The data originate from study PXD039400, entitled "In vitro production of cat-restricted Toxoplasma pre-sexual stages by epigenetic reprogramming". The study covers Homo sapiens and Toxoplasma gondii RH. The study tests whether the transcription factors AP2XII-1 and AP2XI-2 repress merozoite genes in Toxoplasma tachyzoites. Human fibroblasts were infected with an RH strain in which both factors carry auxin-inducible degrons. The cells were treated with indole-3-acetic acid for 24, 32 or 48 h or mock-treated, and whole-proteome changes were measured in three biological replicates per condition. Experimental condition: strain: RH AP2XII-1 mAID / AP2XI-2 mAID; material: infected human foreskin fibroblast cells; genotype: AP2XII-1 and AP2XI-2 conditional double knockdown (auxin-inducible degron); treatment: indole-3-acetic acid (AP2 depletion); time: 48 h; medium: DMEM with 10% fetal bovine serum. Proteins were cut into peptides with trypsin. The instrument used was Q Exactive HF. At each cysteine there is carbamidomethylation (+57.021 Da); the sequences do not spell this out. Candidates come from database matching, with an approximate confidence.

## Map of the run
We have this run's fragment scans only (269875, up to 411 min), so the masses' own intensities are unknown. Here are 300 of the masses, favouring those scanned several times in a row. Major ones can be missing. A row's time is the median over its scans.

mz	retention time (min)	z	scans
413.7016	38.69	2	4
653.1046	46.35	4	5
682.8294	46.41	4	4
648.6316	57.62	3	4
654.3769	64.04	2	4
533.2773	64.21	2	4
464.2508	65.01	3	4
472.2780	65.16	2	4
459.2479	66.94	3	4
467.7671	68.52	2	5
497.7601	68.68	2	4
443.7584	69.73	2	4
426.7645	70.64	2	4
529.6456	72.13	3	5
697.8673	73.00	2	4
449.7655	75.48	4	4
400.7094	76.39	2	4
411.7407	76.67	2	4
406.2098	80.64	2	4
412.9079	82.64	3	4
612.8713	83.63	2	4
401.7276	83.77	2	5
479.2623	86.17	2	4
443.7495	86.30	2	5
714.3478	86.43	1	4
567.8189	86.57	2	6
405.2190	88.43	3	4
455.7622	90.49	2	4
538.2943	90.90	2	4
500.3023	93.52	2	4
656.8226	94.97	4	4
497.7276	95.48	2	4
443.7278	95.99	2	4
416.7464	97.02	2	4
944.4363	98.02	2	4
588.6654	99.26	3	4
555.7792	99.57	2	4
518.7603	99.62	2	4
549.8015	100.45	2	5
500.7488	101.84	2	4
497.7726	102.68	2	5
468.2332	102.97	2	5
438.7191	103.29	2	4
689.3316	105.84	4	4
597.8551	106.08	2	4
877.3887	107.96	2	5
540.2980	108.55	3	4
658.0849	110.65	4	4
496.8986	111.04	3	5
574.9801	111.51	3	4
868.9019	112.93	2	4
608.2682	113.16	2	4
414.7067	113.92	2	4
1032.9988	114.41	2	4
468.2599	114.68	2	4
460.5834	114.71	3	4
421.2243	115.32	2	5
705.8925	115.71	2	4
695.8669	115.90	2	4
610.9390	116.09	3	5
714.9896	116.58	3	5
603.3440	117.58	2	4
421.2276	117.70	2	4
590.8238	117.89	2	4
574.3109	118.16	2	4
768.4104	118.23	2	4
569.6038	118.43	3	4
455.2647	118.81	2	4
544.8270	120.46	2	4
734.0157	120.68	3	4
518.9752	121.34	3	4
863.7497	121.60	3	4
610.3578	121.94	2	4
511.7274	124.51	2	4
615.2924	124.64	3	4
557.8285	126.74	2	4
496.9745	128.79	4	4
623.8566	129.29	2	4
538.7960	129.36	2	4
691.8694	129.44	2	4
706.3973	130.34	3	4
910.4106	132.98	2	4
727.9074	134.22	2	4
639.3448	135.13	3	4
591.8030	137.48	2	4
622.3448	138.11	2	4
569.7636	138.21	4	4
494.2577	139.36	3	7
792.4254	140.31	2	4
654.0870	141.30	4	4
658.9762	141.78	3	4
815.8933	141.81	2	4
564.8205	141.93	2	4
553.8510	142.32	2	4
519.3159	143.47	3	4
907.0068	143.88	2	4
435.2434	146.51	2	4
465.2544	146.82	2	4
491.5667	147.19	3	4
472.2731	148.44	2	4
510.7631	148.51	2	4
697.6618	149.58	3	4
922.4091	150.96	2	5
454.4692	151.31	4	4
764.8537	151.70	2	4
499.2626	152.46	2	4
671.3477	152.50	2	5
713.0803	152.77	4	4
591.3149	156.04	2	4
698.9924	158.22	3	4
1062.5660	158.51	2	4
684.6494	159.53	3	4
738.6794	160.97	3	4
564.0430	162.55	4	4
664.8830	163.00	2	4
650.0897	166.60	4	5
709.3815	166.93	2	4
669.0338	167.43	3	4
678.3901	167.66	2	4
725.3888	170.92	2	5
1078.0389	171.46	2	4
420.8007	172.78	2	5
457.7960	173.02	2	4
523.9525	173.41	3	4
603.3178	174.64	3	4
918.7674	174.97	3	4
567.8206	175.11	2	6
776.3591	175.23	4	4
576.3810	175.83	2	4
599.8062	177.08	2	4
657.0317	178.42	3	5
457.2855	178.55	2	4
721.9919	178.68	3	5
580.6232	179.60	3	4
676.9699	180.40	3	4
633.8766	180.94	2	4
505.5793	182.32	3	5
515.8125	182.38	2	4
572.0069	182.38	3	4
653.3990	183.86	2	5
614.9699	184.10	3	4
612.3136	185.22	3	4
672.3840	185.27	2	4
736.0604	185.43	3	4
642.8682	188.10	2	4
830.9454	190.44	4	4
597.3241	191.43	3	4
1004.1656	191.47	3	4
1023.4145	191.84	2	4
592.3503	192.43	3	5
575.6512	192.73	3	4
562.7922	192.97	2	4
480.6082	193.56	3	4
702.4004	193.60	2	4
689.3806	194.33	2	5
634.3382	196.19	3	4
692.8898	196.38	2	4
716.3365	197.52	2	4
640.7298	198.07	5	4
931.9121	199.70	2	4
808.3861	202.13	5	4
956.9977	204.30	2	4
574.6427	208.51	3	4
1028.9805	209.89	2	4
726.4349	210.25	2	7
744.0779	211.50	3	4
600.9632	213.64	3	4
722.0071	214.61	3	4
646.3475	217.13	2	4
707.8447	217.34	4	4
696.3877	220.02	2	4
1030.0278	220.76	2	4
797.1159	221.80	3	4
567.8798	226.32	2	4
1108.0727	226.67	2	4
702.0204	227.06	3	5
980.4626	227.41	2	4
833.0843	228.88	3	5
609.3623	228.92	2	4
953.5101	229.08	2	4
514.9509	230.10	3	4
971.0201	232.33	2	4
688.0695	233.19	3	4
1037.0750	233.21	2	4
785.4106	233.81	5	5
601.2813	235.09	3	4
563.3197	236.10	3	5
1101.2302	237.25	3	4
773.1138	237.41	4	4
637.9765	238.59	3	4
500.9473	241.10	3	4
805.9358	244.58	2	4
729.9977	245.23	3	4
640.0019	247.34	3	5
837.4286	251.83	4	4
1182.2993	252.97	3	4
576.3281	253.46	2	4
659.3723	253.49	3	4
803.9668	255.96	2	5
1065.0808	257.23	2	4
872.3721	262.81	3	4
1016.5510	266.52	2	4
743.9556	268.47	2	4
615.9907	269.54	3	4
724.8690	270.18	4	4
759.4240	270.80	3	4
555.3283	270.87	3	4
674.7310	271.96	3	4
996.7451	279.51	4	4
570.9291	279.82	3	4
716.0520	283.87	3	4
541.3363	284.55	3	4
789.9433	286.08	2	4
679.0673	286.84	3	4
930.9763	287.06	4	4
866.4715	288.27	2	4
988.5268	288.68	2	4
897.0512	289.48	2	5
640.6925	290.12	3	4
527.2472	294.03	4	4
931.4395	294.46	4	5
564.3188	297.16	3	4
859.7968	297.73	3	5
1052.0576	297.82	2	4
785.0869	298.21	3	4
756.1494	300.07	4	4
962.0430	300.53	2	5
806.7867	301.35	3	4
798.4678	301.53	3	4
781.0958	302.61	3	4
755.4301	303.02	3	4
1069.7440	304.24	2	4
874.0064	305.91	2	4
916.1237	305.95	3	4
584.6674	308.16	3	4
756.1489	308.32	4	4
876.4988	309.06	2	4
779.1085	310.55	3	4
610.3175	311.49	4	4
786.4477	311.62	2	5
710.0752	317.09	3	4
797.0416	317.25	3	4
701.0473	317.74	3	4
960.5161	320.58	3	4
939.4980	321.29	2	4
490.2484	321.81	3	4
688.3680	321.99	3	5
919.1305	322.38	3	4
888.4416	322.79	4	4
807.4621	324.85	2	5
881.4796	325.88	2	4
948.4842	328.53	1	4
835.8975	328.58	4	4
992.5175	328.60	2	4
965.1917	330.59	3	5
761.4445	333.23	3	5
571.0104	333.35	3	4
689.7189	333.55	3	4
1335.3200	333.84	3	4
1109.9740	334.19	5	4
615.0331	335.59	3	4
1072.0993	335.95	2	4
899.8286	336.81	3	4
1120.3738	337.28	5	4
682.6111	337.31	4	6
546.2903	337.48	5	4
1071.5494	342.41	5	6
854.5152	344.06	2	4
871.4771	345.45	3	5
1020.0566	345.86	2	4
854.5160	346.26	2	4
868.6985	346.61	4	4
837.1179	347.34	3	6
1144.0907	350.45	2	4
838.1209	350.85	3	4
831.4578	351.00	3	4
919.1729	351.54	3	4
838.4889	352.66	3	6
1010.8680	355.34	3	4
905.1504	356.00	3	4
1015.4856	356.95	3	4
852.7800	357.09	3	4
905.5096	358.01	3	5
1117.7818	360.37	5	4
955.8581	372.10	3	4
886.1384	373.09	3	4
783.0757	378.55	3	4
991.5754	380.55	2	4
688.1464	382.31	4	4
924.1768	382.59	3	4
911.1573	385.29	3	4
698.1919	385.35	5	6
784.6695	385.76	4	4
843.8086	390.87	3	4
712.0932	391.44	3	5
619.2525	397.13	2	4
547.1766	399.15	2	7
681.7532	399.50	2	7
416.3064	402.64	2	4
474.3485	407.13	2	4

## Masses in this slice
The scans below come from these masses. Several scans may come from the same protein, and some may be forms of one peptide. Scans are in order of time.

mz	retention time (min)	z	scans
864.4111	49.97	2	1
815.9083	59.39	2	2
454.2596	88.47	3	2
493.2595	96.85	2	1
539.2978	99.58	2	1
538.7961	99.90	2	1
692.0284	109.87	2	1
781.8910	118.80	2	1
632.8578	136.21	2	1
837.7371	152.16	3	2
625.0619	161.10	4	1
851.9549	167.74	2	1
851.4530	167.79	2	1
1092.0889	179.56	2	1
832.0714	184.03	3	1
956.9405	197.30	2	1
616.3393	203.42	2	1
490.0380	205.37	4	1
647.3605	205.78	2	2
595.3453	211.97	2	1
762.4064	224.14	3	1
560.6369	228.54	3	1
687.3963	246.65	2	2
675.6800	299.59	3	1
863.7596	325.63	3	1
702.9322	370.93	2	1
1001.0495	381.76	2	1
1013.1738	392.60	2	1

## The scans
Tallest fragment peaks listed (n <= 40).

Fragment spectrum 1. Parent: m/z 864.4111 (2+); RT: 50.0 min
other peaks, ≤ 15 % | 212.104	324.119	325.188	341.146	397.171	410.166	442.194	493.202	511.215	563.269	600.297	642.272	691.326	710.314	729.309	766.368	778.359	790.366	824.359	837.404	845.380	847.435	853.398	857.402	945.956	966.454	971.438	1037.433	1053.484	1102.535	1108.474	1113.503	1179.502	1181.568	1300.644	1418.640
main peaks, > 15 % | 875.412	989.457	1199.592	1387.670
Match: NPESTPINPSQEAESK, near certain, 99%
Fragment matches: 212.104 b2, 324.119 b3-NH3, 325.188 int PIN, 341.146 b3, 410.166 b4-H2O, 442.194 int PSQE, 511.215 b5-H2O, 563.269 y5, 600.297 y11++, 642.272 int PSQEAE, 691.326 y6, 778.359 y7, 853.398 b8, 857.402 y8-H2O, 875.412 y8, 971.438 y9-H2O, 989.457 y9, 1102.535 y10, 1199.592 y11, 1300.644 y12, 1387.670 y13

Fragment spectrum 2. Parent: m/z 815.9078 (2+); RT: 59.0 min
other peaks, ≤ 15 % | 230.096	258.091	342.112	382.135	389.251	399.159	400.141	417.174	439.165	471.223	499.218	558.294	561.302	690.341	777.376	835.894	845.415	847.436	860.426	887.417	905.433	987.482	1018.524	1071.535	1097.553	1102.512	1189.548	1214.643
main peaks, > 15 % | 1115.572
Match: SNSGAVPLQSEGDTLR, near certain, 99%
Fragment matches: 389.251 y3, 399.159 b5-H2O, 400.141 b5-NH3, 417.174 b5, 499.218 b6-NH3, 558.294 y10++, 561.302 y5, 690.341 y6, 777.376 y7, 887.417 y8-H2O, 905.433 y8, 1018.524 y9, 1097.553 y10-H2O, 1115.572 y10, 1214.643 y11

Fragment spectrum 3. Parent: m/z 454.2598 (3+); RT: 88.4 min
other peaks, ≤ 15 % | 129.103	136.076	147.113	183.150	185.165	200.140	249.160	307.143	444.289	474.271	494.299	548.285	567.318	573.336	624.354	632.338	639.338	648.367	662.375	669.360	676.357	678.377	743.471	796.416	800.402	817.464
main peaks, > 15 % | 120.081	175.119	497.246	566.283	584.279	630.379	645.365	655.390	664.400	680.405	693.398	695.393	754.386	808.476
Match: RPQDSLGLYLAK, near certain, 99%
Fragment matches: 129.103 y1-H2O, 136.076 imm(Y), 147.113 y1, 200.140 y2-H2O, 494.299 y4, 497.246 b4, 584.279 b5, 664.400 y6, 754.386 b7

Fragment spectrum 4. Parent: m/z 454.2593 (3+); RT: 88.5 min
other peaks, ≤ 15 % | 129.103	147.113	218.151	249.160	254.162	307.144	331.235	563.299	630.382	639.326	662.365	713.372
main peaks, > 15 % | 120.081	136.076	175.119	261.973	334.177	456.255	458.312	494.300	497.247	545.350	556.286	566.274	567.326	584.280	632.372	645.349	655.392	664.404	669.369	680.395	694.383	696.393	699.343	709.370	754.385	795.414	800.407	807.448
The same precursor as scan 3 and at about the same time. Recurring here: that scan's b4, b5, b7, y1, y4 and y6.
Match: RPQDSLGLYLAK, near certain, 99%
Fragment matches: 129.103 y1-H2O, 136.076 imm(Y), 147.113 y1, 218.151 y2, 254.162 b2, 331.235 y3, 334.177 int GLY, 494.300 y4, 497.247 b4, 556.286 a5, 566.274 b5-H2O, 584.280 b5, 664.404 y6, 754.385 b7

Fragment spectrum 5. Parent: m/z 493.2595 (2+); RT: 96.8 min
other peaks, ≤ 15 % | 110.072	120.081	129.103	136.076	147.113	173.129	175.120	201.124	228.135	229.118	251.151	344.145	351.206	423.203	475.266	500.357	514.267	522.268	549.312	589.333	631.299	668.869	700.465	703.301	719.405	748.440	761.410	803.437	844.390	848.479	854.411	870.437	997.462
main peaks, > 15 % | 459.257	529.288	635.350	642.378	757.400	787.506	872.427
Match: LDDLAWPR, near certain, 99%
Fragment matches: 175.120 y1, 201.124 a2, 229.118 b2, 344.145 b3, 529.288 y4, 642.378 y5, 757.400 y6, 854.411 y7-H2O, 872.427 y7
Probably co-isolated: GDIHVLLVGDPSAGK, 3+, precursor 493.27. Ions: 147.113 y1, 459.257 y5, 522.268 b5, 635.350 b6, 748.440 b7

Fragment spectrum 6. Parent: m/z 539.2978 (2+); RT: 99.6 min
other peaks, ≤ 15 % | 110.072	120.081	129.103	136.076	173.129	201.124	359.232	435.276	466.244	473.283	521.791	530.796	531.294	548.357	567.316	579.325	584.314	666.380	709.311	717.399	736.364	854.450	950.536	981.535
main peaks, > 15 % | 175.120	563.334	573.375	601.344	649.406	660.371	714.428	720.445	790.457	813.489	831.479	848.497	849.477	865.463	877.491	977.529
Match: AQSNLGAFLR via the M+1 peak, near certain, 99%
Fragment matches: 120.081 imm(F), 175.120 y1, 435.276 y3, 563.334 y5, 790.457 y7, 877.491 y8

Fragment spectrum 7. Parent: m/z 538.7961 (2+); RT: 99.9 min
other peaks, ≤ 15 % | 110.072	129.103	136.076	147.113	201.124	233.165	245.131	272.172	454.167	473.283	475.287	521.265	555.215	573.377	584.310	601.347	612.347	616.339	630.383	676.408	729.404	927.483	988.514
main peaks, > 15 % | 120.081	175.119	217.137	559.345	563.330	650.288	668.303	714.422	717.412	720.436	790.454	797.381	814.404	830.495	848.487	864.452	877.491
Match: AQSNLGAFLR, near certain, 99%
Fragment matches: 120.081 imm(F), 175.119 y1, 563.330 y5, 676.408 y6, 790.454 y7, 877.491 y8, 988.514 y9-NH3

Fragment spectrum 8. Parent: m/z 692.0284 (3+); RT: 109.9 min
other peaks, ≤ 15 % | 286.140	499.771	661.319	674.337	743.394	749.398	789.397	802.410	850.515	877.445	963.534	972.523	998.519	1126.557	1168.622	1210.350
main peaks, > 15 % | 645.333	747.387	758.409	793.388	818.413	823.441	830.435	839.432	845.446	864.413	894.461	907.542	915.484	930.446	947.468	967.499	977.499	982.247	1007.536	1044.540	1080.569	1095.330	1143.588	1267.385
Match: SASTASGLSPAVGAASLAQAEAR via the M+1 peak, toss-up, 60%
Fragment matches: 645.333 y6, 758.409 y7, 845.446 y8, 930.446 b11, 1044.540 y11

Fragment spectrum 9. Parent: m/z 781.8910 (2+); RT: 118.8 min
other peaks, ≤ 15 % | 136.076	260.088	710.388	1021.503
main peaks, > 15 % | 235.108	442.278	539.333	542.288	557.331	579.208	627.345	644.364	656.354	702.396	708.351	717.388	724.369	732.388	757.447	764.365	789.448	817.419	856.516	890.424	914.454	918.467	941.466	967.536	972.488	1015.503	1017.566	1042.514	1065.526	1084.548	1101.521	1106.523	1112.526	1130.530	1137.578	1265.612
Match: DFDNSQVLSPLEAK, very likely, 90%
Fragment matches: 235.108 a2, 557.331 y5, 579.208 b5, 644.364 y6, 757.447 y7, 856.516 y8
Probably co-isolated: ERELVTEGESIVAVHGM[+15.9949]KEEVAGSSNLLK, 4+, precursor 782.66. Ions: 627.345 b5, 789.448 y8, 1017.566 y10, 1130.530 b10

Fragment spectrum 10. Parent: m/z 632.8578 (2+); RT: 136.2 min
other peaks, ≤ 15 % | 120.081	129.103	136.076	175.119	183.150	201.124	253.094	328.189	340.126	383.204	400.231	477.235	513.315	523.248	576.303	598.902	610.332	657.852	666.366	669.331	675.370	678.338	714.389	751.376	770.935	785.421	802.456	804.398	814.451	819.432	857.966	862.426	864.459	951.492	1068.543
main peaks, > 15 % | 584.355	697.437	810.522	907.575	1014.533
Match: DAGNPLLALPGAR, near certain, 99%
Fragment matches: 175.119 y1, 340.126 b4-H2O, 383.204 y4-NH3, 400.231 y4, 513.315 y5, 584.355 y6, 697.437 y7, 810.522 y8, 907.575 y9

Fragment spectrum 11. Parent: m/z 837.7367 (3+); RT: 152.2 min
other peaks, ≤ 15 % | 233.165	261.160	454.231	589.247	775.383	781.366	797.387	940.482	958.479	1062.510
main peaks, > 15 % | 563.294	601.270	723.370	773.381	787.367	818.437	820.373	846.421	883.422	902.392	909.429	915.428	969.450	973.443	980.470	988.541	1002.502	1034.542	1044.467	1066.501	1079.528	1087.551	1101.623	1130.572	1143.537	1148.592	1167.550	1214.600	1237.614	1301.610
Match: NLPNLEPTFSTETPEM[+15.9949]FEGGKR via the M+1 peak, toss-up, 55%
Fragment matches: 883.422 y16-CH4SO++, 915.428 y16++, 969.450 y8, 1002.502 y9-CH4SO, 1066.501 y9, 1167.550 y10, 1214.600 b11

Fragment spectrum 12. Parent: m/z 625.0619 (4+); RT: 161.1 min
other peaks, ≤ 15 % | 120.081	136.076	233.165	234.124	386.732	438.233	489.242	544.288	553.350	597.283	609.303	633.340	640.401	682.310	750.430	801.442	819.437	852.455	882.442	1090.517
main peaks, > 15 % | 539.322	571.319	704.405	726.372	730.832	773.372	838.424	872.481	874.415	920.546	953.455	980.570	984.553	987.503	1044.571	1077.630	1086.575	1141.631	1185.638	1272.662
Match: KYSFTVPTLPSGEHDLQVYCR, very likely, 90%
Fragment matches: 120.081 imm(F), 136.076 imm(Y), 597.283 y4, 609.303 b5-H2O, 682.310 y11++, 726.372 b6, 730.832 y12++, 838.424 y6, 953.455 y7, 1090.517 y8
Probably co-isolated: VDLPATSVVITFHNEAR, 3+, precursor 623.67. Ions: 489.242 y4, 773.372 y6, 874.415 y7, 987.503 y8, 1086.575 y9, 1185.638 y10

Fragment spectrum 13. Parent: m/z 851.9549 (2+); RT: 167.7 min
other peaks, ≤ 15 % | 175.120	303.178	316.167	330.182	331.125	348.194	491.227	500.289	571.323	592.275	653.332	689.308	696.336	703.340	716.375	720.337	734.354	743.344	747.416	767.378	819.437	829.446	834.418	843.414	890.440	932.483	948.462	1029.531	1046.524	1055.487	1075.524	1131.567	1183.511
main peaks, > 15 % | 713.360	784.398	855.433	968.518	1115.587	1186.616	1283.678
Match: VFTAPAFLAAPPTDGAR via the M+1 peak, near certain, 99%
Fragment matches: 175.120 y1, 303.178 y3, 316.167 int PAF, 330.182 b3-H2O, 348.194 b3, 500.289 int PAFLA, 571.323 int PAFLAA, 696.336 y7-NH3, 713.360 y7, 716.375 b7-H2O, 784.398 y8, 855.433 y9, 968.518 y10, 1115.587 y11, 1186.616 y12, 1283.678 y13

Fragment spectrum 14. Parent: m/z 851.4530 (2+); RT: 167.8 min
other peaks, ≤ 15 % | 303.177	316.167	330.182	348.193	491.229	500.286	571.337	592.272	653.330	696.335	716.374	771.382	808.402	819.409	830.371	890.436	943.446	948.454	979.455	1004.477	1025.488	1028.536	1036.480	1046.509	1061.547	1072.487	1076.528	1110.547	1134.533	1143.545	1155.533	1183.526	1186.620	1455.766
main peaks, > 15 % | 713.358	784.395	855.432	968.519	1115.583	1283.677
Match: VFTAPAFLAAPPTDGAR, near certain, 99%
Fragment matches: 303.177 y3, 316.167 int PAF, 330.182 b3-H2O, 348.193 b3, 500.286 int PAFLA, 696.335 y7-NH3, 713.358 y7, 716.374 b7-H2O, 784.395 y8, 855.432 y9, 968.519 y10, 1115.583 y11, 1186.620 y12, 1283.677 y13, 1455.766 y15

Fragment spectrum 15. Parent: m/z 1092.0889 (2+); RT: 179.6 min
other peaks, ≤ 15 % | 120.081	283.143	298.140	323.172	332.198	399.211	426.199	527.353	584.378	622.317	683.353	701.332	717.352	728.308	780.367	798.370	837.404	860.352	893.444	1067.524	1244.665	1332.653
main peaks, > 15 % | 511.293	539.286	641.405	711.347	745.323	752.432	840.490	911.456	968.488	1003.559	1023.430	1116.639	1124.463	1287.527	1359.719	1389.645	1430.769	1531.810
Match: LPEAGALTADQIYAQGGGPLLK, very likely, 90%
Fragment matches: 298.140 int PEA, 426.199 int PEAGA, 527.353 y5, 539.286 b6, 584.378 y6, 641.405 y7, 752.432 y8-NH3, 840.490 y9, 1003.559 y10, 1067.524 b11, 1116.639 y11, 1359.719 y13, 1430.769 y14, 1531.810 y15

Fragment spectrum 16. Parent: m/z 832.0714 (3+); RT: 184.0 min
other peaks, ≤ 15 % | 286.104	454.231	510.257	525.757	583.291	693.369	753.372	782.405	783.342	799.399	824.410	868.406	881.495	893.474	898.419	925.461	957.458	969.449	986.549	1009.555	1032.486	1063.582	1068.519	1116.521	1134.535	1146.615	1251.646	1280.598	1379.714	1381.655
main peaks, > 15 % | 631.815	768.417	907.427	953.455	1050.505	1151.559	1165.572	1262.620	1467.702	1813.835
Match: NLPNLEPTFSTETPEMFEGGKR, very likely, 90%
Fragment matches: 454.231 int PNLE, 525.757 y9++, 693.369 y6, 824.410 y7, 898.419 y16-H2O++, 907.427 y16++, 953.455 y8, 1032.486 y9-H2O, 1050.505 y9, 1134.535 y10-NH3, 1151.559 y10, 1280.598 y11, 1381.655 y12, 1813.835 y16
Probably co-isolated: SESVPPVTDWAWYK, 2+, precursor 832.90. Ions: 753.372 y5, 868.406 y6, 969.449 y7, 1068.519 y8, 1165.572 y9, 1262.620 y10

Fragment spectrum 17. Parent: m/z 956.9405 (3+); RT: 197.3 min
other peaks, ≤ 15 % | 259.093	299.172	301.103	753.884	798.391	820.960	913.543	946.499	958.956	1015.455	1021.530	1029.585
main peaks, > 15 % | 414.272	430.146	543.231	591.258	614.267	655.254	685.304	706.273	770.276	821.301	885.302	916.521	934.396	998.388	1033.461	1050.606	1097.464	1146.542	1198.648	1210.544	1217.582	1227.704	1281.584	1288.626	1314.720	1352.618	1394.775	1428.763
Match: no reliable match

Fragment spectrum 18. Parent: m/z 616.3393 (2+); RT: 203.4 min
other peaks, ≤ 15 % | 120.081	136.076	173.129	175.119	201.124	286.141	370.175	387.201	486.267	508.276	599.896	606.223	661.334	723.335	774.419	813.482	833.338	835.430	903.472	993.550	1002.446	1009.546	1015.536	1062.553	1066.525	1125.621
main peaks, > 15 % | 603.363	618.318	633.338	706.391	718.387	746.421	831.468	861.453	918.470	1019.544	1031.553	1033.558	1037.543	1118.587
Match: LSLGDIFVPDR, near certain, 99%
Fragment matches: 120.081 imm(F), 173.129 a2, 175.119 y1, 201.124 b2, 286.141 int LGD, 370.175 y3-NH3, 387.201 y3, 486.267 y4, 633.338 y5, 861.453 y7, 918.470 y8, 1031.553 y9, 1118.587 y10

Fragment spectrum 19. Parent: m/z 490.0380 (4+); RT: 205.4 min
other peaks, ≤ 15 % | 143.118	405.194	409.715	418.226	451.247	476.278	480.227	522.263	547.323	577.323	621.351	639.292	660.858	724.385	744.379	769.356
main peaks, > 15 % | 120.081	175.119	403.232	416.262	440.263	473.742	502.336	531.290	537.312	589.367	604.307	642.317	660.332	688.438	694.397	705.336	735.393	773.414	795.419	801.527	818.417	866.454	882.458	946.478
Match: IHHTTDLQPLLVSTILR, near certain, 99%
Fragment matches: 175.119 y1, 409.715 b7++, 473.742 b8++, 502.336 y4, 522.263 b9++, 589.367 y5, 688.438 y6, 705.336 b6, 801.527 y7, 818.417 b7, 946.478 b8

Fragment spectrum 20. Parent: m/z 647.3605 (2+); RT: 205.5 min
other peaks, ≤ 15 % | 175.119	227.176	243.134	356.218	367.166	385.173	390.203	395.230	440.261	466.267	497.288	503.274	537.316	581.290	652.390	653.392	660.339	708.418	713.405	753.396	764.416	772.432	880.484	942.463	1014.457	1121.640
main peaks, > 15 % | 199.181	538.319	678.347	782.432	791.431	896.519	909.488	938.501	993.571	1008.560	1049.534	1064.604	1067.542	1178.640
Match: ILEFLPDATFK, near certain, 99%
Fragment matches: 199.181 a2, 227.176 b2, 356.218 b3, 385.173 int PDAT, 390.203 int LEF, 395.230 y3, 466.267 y4, 581.290 y5, 660.339 y6-H2O, 678.347 y6, 791.431 y7, 938.501 y8, 1049.534 y9-H2O, 1067.542 y9

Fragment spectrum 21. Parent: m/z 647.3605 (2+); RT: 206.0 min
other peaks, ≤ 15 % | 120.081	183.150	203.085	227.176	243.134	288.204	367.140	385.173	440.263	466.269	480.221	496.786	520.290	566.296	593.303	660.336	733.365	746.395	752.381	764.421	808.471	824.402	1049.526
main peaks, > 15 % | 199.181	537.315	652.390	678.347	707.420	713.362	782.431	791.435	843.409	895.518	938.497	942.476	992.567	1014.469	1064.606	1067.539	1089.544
Same precursor as scan 20. The peaks in common include scan 20's b2, y4, y6, y7, y8 and y9.
Match: ILEFLPDATFK, near certain, 99%
Fragment matches: 120.081 imm(F), 199.181 a2, 227.176 b2, 385.173 int PDAT, 466.269 y4, 660.336 y6-H2O, 678.347 y6, 791.435 y7, 938.497 y8, 1049.526 y9-H2O, 1067.539 y9

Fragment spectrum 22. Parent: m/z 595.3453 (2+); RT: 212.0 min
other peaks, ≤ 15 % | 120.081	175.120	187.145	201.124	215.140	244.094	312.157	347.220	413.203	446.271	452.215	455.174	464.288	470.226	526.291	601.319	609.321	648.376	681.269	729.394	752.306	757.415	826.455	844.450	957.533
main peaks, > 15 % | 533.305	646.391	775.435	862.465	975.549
Match: TLLSEISALSR, near certain, 99%
Fragment matches: 175.120 y1, 187.145 a2, 201.124 int LS, 215.140 b2, 446.271 y4, 526.291 b5-H2O, 533.305 y5, 646.391 y6, 757.415 y7-H2O, 775.435 y7, 844.450 y8-H2O, 862.465 y8, 957.533 y9-H2O, 975.549 y9

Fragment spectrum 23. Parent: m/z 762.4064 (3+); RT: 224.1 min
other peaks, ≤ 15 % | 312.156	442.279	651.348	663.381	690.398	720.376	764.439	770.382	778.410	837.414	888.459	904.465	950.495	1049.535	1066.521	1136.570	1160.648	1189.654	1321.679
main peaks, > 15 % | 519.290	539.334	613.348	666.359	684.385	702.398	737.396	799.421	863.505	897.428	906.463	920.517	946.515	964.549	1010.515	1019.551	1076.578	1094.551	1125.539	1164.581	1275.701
Match: LLETGHLVTPVDICAFGSSIR, near certain, 99%
Fragment matches: 312.156 int PVD, 519.290 y5, 651.348 b6, 666.359 y6, 720.376 y7-NH3, 737.396 y7, 764.439 b7, 863.505 b8, 897.428 y8, 906.463 y17-NH3++, 964.549 b9, 1010.515 y9, 1125.539 y10, 1275.701 b12

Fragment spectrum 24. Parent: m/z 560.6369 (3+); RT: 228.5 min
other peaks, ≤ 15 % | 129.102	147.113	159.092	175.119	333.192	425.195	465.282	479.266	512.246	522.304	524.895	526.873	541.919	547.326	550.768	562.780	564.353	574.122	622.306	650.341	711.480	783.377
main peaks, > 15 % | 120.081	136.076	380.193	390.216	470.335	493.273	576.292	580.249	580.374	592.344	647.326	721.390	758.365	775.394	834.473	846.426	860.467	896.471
Match: LEHLVELAQAWGWK, near certain, 99%
Fragment matches: 129.102 y1-H2O, 147.113 y1, 159.092 imm(W), 333.192 y2, 380.193 b3, 390.216 y3, 465.282 a4, 493.273 b4, 564.353 a5, 576.292 y4, 592.344 b5, 647.326 y5, 721.390 b6, 758.365 y6-NH3, 775.394 y6, 834.473 b7, 846.426 y7

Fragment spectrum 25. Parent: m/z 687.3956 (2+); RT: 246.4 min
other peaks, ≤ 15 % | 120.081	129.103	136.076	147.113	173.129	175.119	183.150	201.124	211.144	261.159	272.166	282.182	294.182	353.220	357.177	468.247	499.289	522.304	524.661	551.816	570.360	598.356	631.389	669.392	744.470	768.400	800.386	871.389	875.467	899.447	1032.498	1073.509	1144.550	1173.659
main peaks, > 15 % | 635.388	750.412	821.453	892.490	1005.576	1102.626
Match: SLAPLAADIFLSR, near certain, 99%
Fragment matches: 120.081 imm(F), 173.129 a2, 175.119 y1, 183.150 int PL-CO, 201.124 b2, 211.144 int PL, 261.159 int IF, 282.182 int LAP, 353.220 int APLA, 468.247 int PLAAD, 522.304 y4, 551.816 y10++, 635.388 y5, 750.412 y6, 821.453 y7, 875.467 y8-NH3, 892.490 y8, 1005.576 y9, 1102.626 y10, 1173.659 y11

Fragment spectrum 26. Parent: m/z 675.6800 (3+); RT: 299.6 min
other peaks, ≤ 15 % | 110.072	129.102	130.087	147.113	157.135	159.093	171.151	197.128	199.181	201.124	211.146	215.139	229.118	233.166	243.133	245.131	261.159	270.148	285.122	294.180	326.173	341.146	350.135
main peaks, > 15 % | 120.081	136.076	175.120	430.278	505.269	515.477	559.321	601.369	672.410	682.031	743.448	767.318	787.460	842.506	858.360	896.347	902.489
Match: DGEEGDALAPEVVALEAALR, very likely, 90%
Fragment matches: 175.120 y1, 326.173 int PEV, 430.278 y4, 559.321 y5, 672.410 y6, 743.448 y7, 842.506 y8, 858.360 b9

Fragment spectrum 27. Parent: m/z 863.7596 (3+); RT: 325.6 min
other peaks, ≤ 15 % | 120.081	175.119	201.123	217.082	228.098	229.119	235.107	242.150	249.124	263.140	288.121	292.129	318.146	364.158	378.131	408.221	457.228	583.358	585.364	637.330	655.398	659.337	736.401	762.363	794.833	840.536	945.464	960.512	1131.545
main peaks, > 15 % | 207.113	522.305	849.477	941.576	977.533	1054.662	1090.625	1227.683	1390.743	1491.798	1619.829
Match: SFGSTFDDLQTYHLQLVDFLSR, near certain, 99%
Fragment matches: 120.081 imm(F), 175.119 y1, 201.123 int LS, 207.113 a2, 229.119 int DL, 235.107 b2, 242.150 int LQ, 249.124 int TF, 292.129 b3, 378.131 int FDD, 522.305 y4, 637.330 y5, 736.401 y6, 849.477 y7, 960.512 y8-NH3, 977.533 y8, 1090.625 y9, 1227.683 y10, 1390.743 y11, 1491.798 y12, 1619.829 y13

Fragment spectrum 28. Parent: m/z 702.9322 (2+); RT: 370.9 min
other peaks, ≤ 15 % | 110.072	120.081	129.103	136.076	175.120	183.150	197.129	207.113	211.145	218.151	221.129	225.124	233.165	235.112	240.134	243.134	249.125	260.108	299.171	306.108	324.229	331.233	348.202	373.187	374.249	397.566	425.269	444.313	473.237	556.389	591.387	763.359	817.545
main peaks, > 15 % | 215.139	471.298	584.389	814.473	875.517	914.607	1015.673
Match: EIFTPLLFILAK, near certain, 99%
Fragment matches: 120.081 imm(F), 129.103 y1-H2O, 183.150 int PL-CO, 211.145 int PL, 215.139 a2, 218.151 y2, 221.129 int FT-CO, 225.124 b2-H2O, 243.134 b2, 249.125 int FT, 324.229 int PLL, 331.233 y3, 444.313 y4, 471.298 int PLLF, 473.237 b4-H2O, 591.387 y5, 814.473 b7, 817.545 y7, 914.607 y8, 1015.673 y9

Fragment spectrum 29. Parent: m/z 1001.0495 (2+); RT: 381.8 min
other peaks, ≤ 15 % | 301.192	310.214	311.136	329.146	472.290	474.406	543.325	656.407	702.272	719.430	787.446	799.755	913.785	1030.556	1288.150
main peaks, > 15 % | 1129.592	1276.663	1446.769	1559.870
Match: EAQLLGLFVNEMLAPLSR, near certain, 99%
Fragment matches: 311.136 b3-H2O, 329.146 b3, 472.290 y4, 543.325 y5, 656.407 y6, 787.446 y7, 1129.592 y10, 1276.663 y11, 1446.769 y13, 1559.870 y14

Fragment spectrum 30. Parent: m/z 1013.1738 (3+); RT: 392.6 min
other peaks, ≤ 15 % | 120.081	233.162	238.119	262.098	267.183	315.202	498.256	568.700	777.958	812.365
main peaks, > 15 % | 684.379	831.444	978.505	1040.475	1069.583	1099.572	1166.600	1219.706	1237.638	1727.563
Match: APCSPEAVDIPASLEFIASTFFPQAAAAR via the M+3 peak, very likely, 90%
Fragment matches: 120.081 imm(F), 498.256 int PASLE, 684.379 y7, 812.365 b8, 831.444 y8, 978.505 y9, 1040.475 b10, 1166.600 y11, 1237.638 y12

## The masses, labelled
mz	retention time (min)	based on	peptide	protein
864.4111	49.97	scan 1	NPESTPINPSQEAESK	SAG-related sequence SRS22F (A0A7J6K8X2)
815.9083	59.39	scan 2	SNSGAVPLQSEGDTLR	Transcription factor/nuclear export subunit 2 (A0A7J6K5B0)
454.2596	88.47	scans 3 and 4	RPQDSLGLYLAK	Transcription factor/nuclear export subunit 2 (A0A7J6K5B0)
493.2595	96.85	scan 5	LDDLAWPR	Transcription factor/nuclear export subunit 2 (A0A7J6K5B0)
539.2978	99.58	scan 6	AQSNLGAFLR via the M+1 peak	Transcription factor/nuclear export subunit 2 (A0A7J6K5B0)
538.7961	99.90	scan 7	AQSNLGAFLR	Transcription factor/nuclear export subunit 2 (A0A7J6K5B0)
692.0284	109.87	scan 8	SASTASGLSPAVGAASLAQAEAR via the M+1 peak (uncertain)	Transcription factor/nuclear export subunit 2 (A0A7J6K5B0), if the peptide is right
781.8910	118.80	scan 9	DFDNSQVLSPLEAK	Transcription factor/nuclear export subunit 2 (A0A7J6K5B0)
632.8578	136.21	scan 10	DAGNPLLALPGAR	Transcription factor/nuclear export subunit 2 (A0A7J6K5B0)
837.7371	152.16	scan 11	NLPNLEPTFSTETPEM[+15.9949]FEGGKR via the M+1 peak (uncertain)	SAG-related sequence SRS22F (A0A7J6K8X2), if the peptide is right
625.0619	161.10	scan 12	KYSFTVPTLPSGEHDLQVYCR	SAG-related sequence SRS22F (A0A7J6K8X2)
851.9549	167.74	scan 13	VFTAPAFLAAPPTDGAR via the M+1 peak	Transcription factor/nuclear export subunit 2 (A0A7J6K5B0)
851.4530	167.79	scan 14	VFTAPAFLAAPPTDGAR	Transcription factor/nuclear export subunit 2 (A0A7J6K5B0)
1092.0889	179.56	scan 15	LPEAGALTADQIYAQGGGPLLK	Transcription factor/nuclear export subunit 2 (A0A7J6K5B0)
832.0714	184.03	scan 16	NLPNLEPTFSTETPEMFEGGKR	SAG-related sequence SRS22F (A0A7J6K8X2)
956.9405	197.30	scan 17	no label	-
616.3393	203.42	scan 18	LSLGDIFVPDR	Transcription factor/nuclear export subunit 2 (A0A7J6K5B0)
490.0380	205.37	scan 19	IHHTTDLQPLLVSTILR	Transcription factor/nuclear export subunit 2 (A0A7J6K5B0)
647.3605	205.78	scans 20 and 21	ILEFLPDATFK	SAG-related sequence SRS22F (A0A7J6K8X2)
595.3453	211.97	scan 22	TLLSEISALSR	Transcription factor/nuclear export subunit 2 (A0A7J6K5B0)
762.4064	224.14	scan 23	LLETGHLVTPVDICAFGSSIR	Transcription factor/nuclear export subunit 2 (A0A7J6K5B0)
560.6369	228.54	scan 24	LEHLVELAQAWGWK	Transcription factor/nuclear export subunit 2 (A0A7J6K5B0)
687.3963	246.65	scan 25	SLAPLAADIFLSR	Transcription factor/nuclear export subunit 2 (A0A7J6K5B0)
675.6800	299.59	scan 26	DGEEGDALAPEVVALEAALR	Transcription factor/nuclear export subunit 2 (A0A7J6K5B0)
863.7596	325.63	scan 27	SFGSTFDDLQTYHLQLVDFLSR	Transcription factor/nuclear export subunit 2 (A0A7J6K5B0)
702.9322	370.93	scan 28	EIFTPLLFILAK	Transcription factor/nuclear export subunit 2 (A0A7J6K5B0)
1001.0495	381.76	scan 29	EAQLLGLFVNEMLAPLSR	Transcription factor/nuclear export subunit 2 (A0A7J6K5B0)
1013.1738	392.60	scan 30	APCSPEAVDIPASLEFIASTFFPQAAAAR via the M+3 peak	Transcription factor/nuclear export subunit 2 (A0A7J6K5B0)

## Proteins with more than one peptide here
- Scans 1, 12, 16, 20 and 21: 4 peptides of SAG-related sequence SRS22F (TGRH88_032030, A0A7J6K8X2, Toxoplasma gondii). These scans cover residues 62-77, 104-125, 128-138 and 157-177 of its 225 residues. Scan 11 may belong here too.
- Scans 2, 3, 4, 5, 6, 7, 9, 10, 13, 14, 15, 18, 19, 22, 23, 24, 25, 26, 27, 28, 29 and 30: 19 peptides of Transcription factor/nuclear export subunit 2 (TGRH88_080520, A0A7J6K5B0, Toxoplasma gondii). These scans cover residues 136-152, 414-433, 439-467, 547-585, 1042-1054, 1134-1145, 1148-1163, 1464-1474, 1505-1517, 1565-1581, 1585-1598, 1648-1669, 1716-1727, 1744-1765, 1893-1903, 2206-2223 and 2322-2335 of its 3105 residues. Scan 8 may belong here too.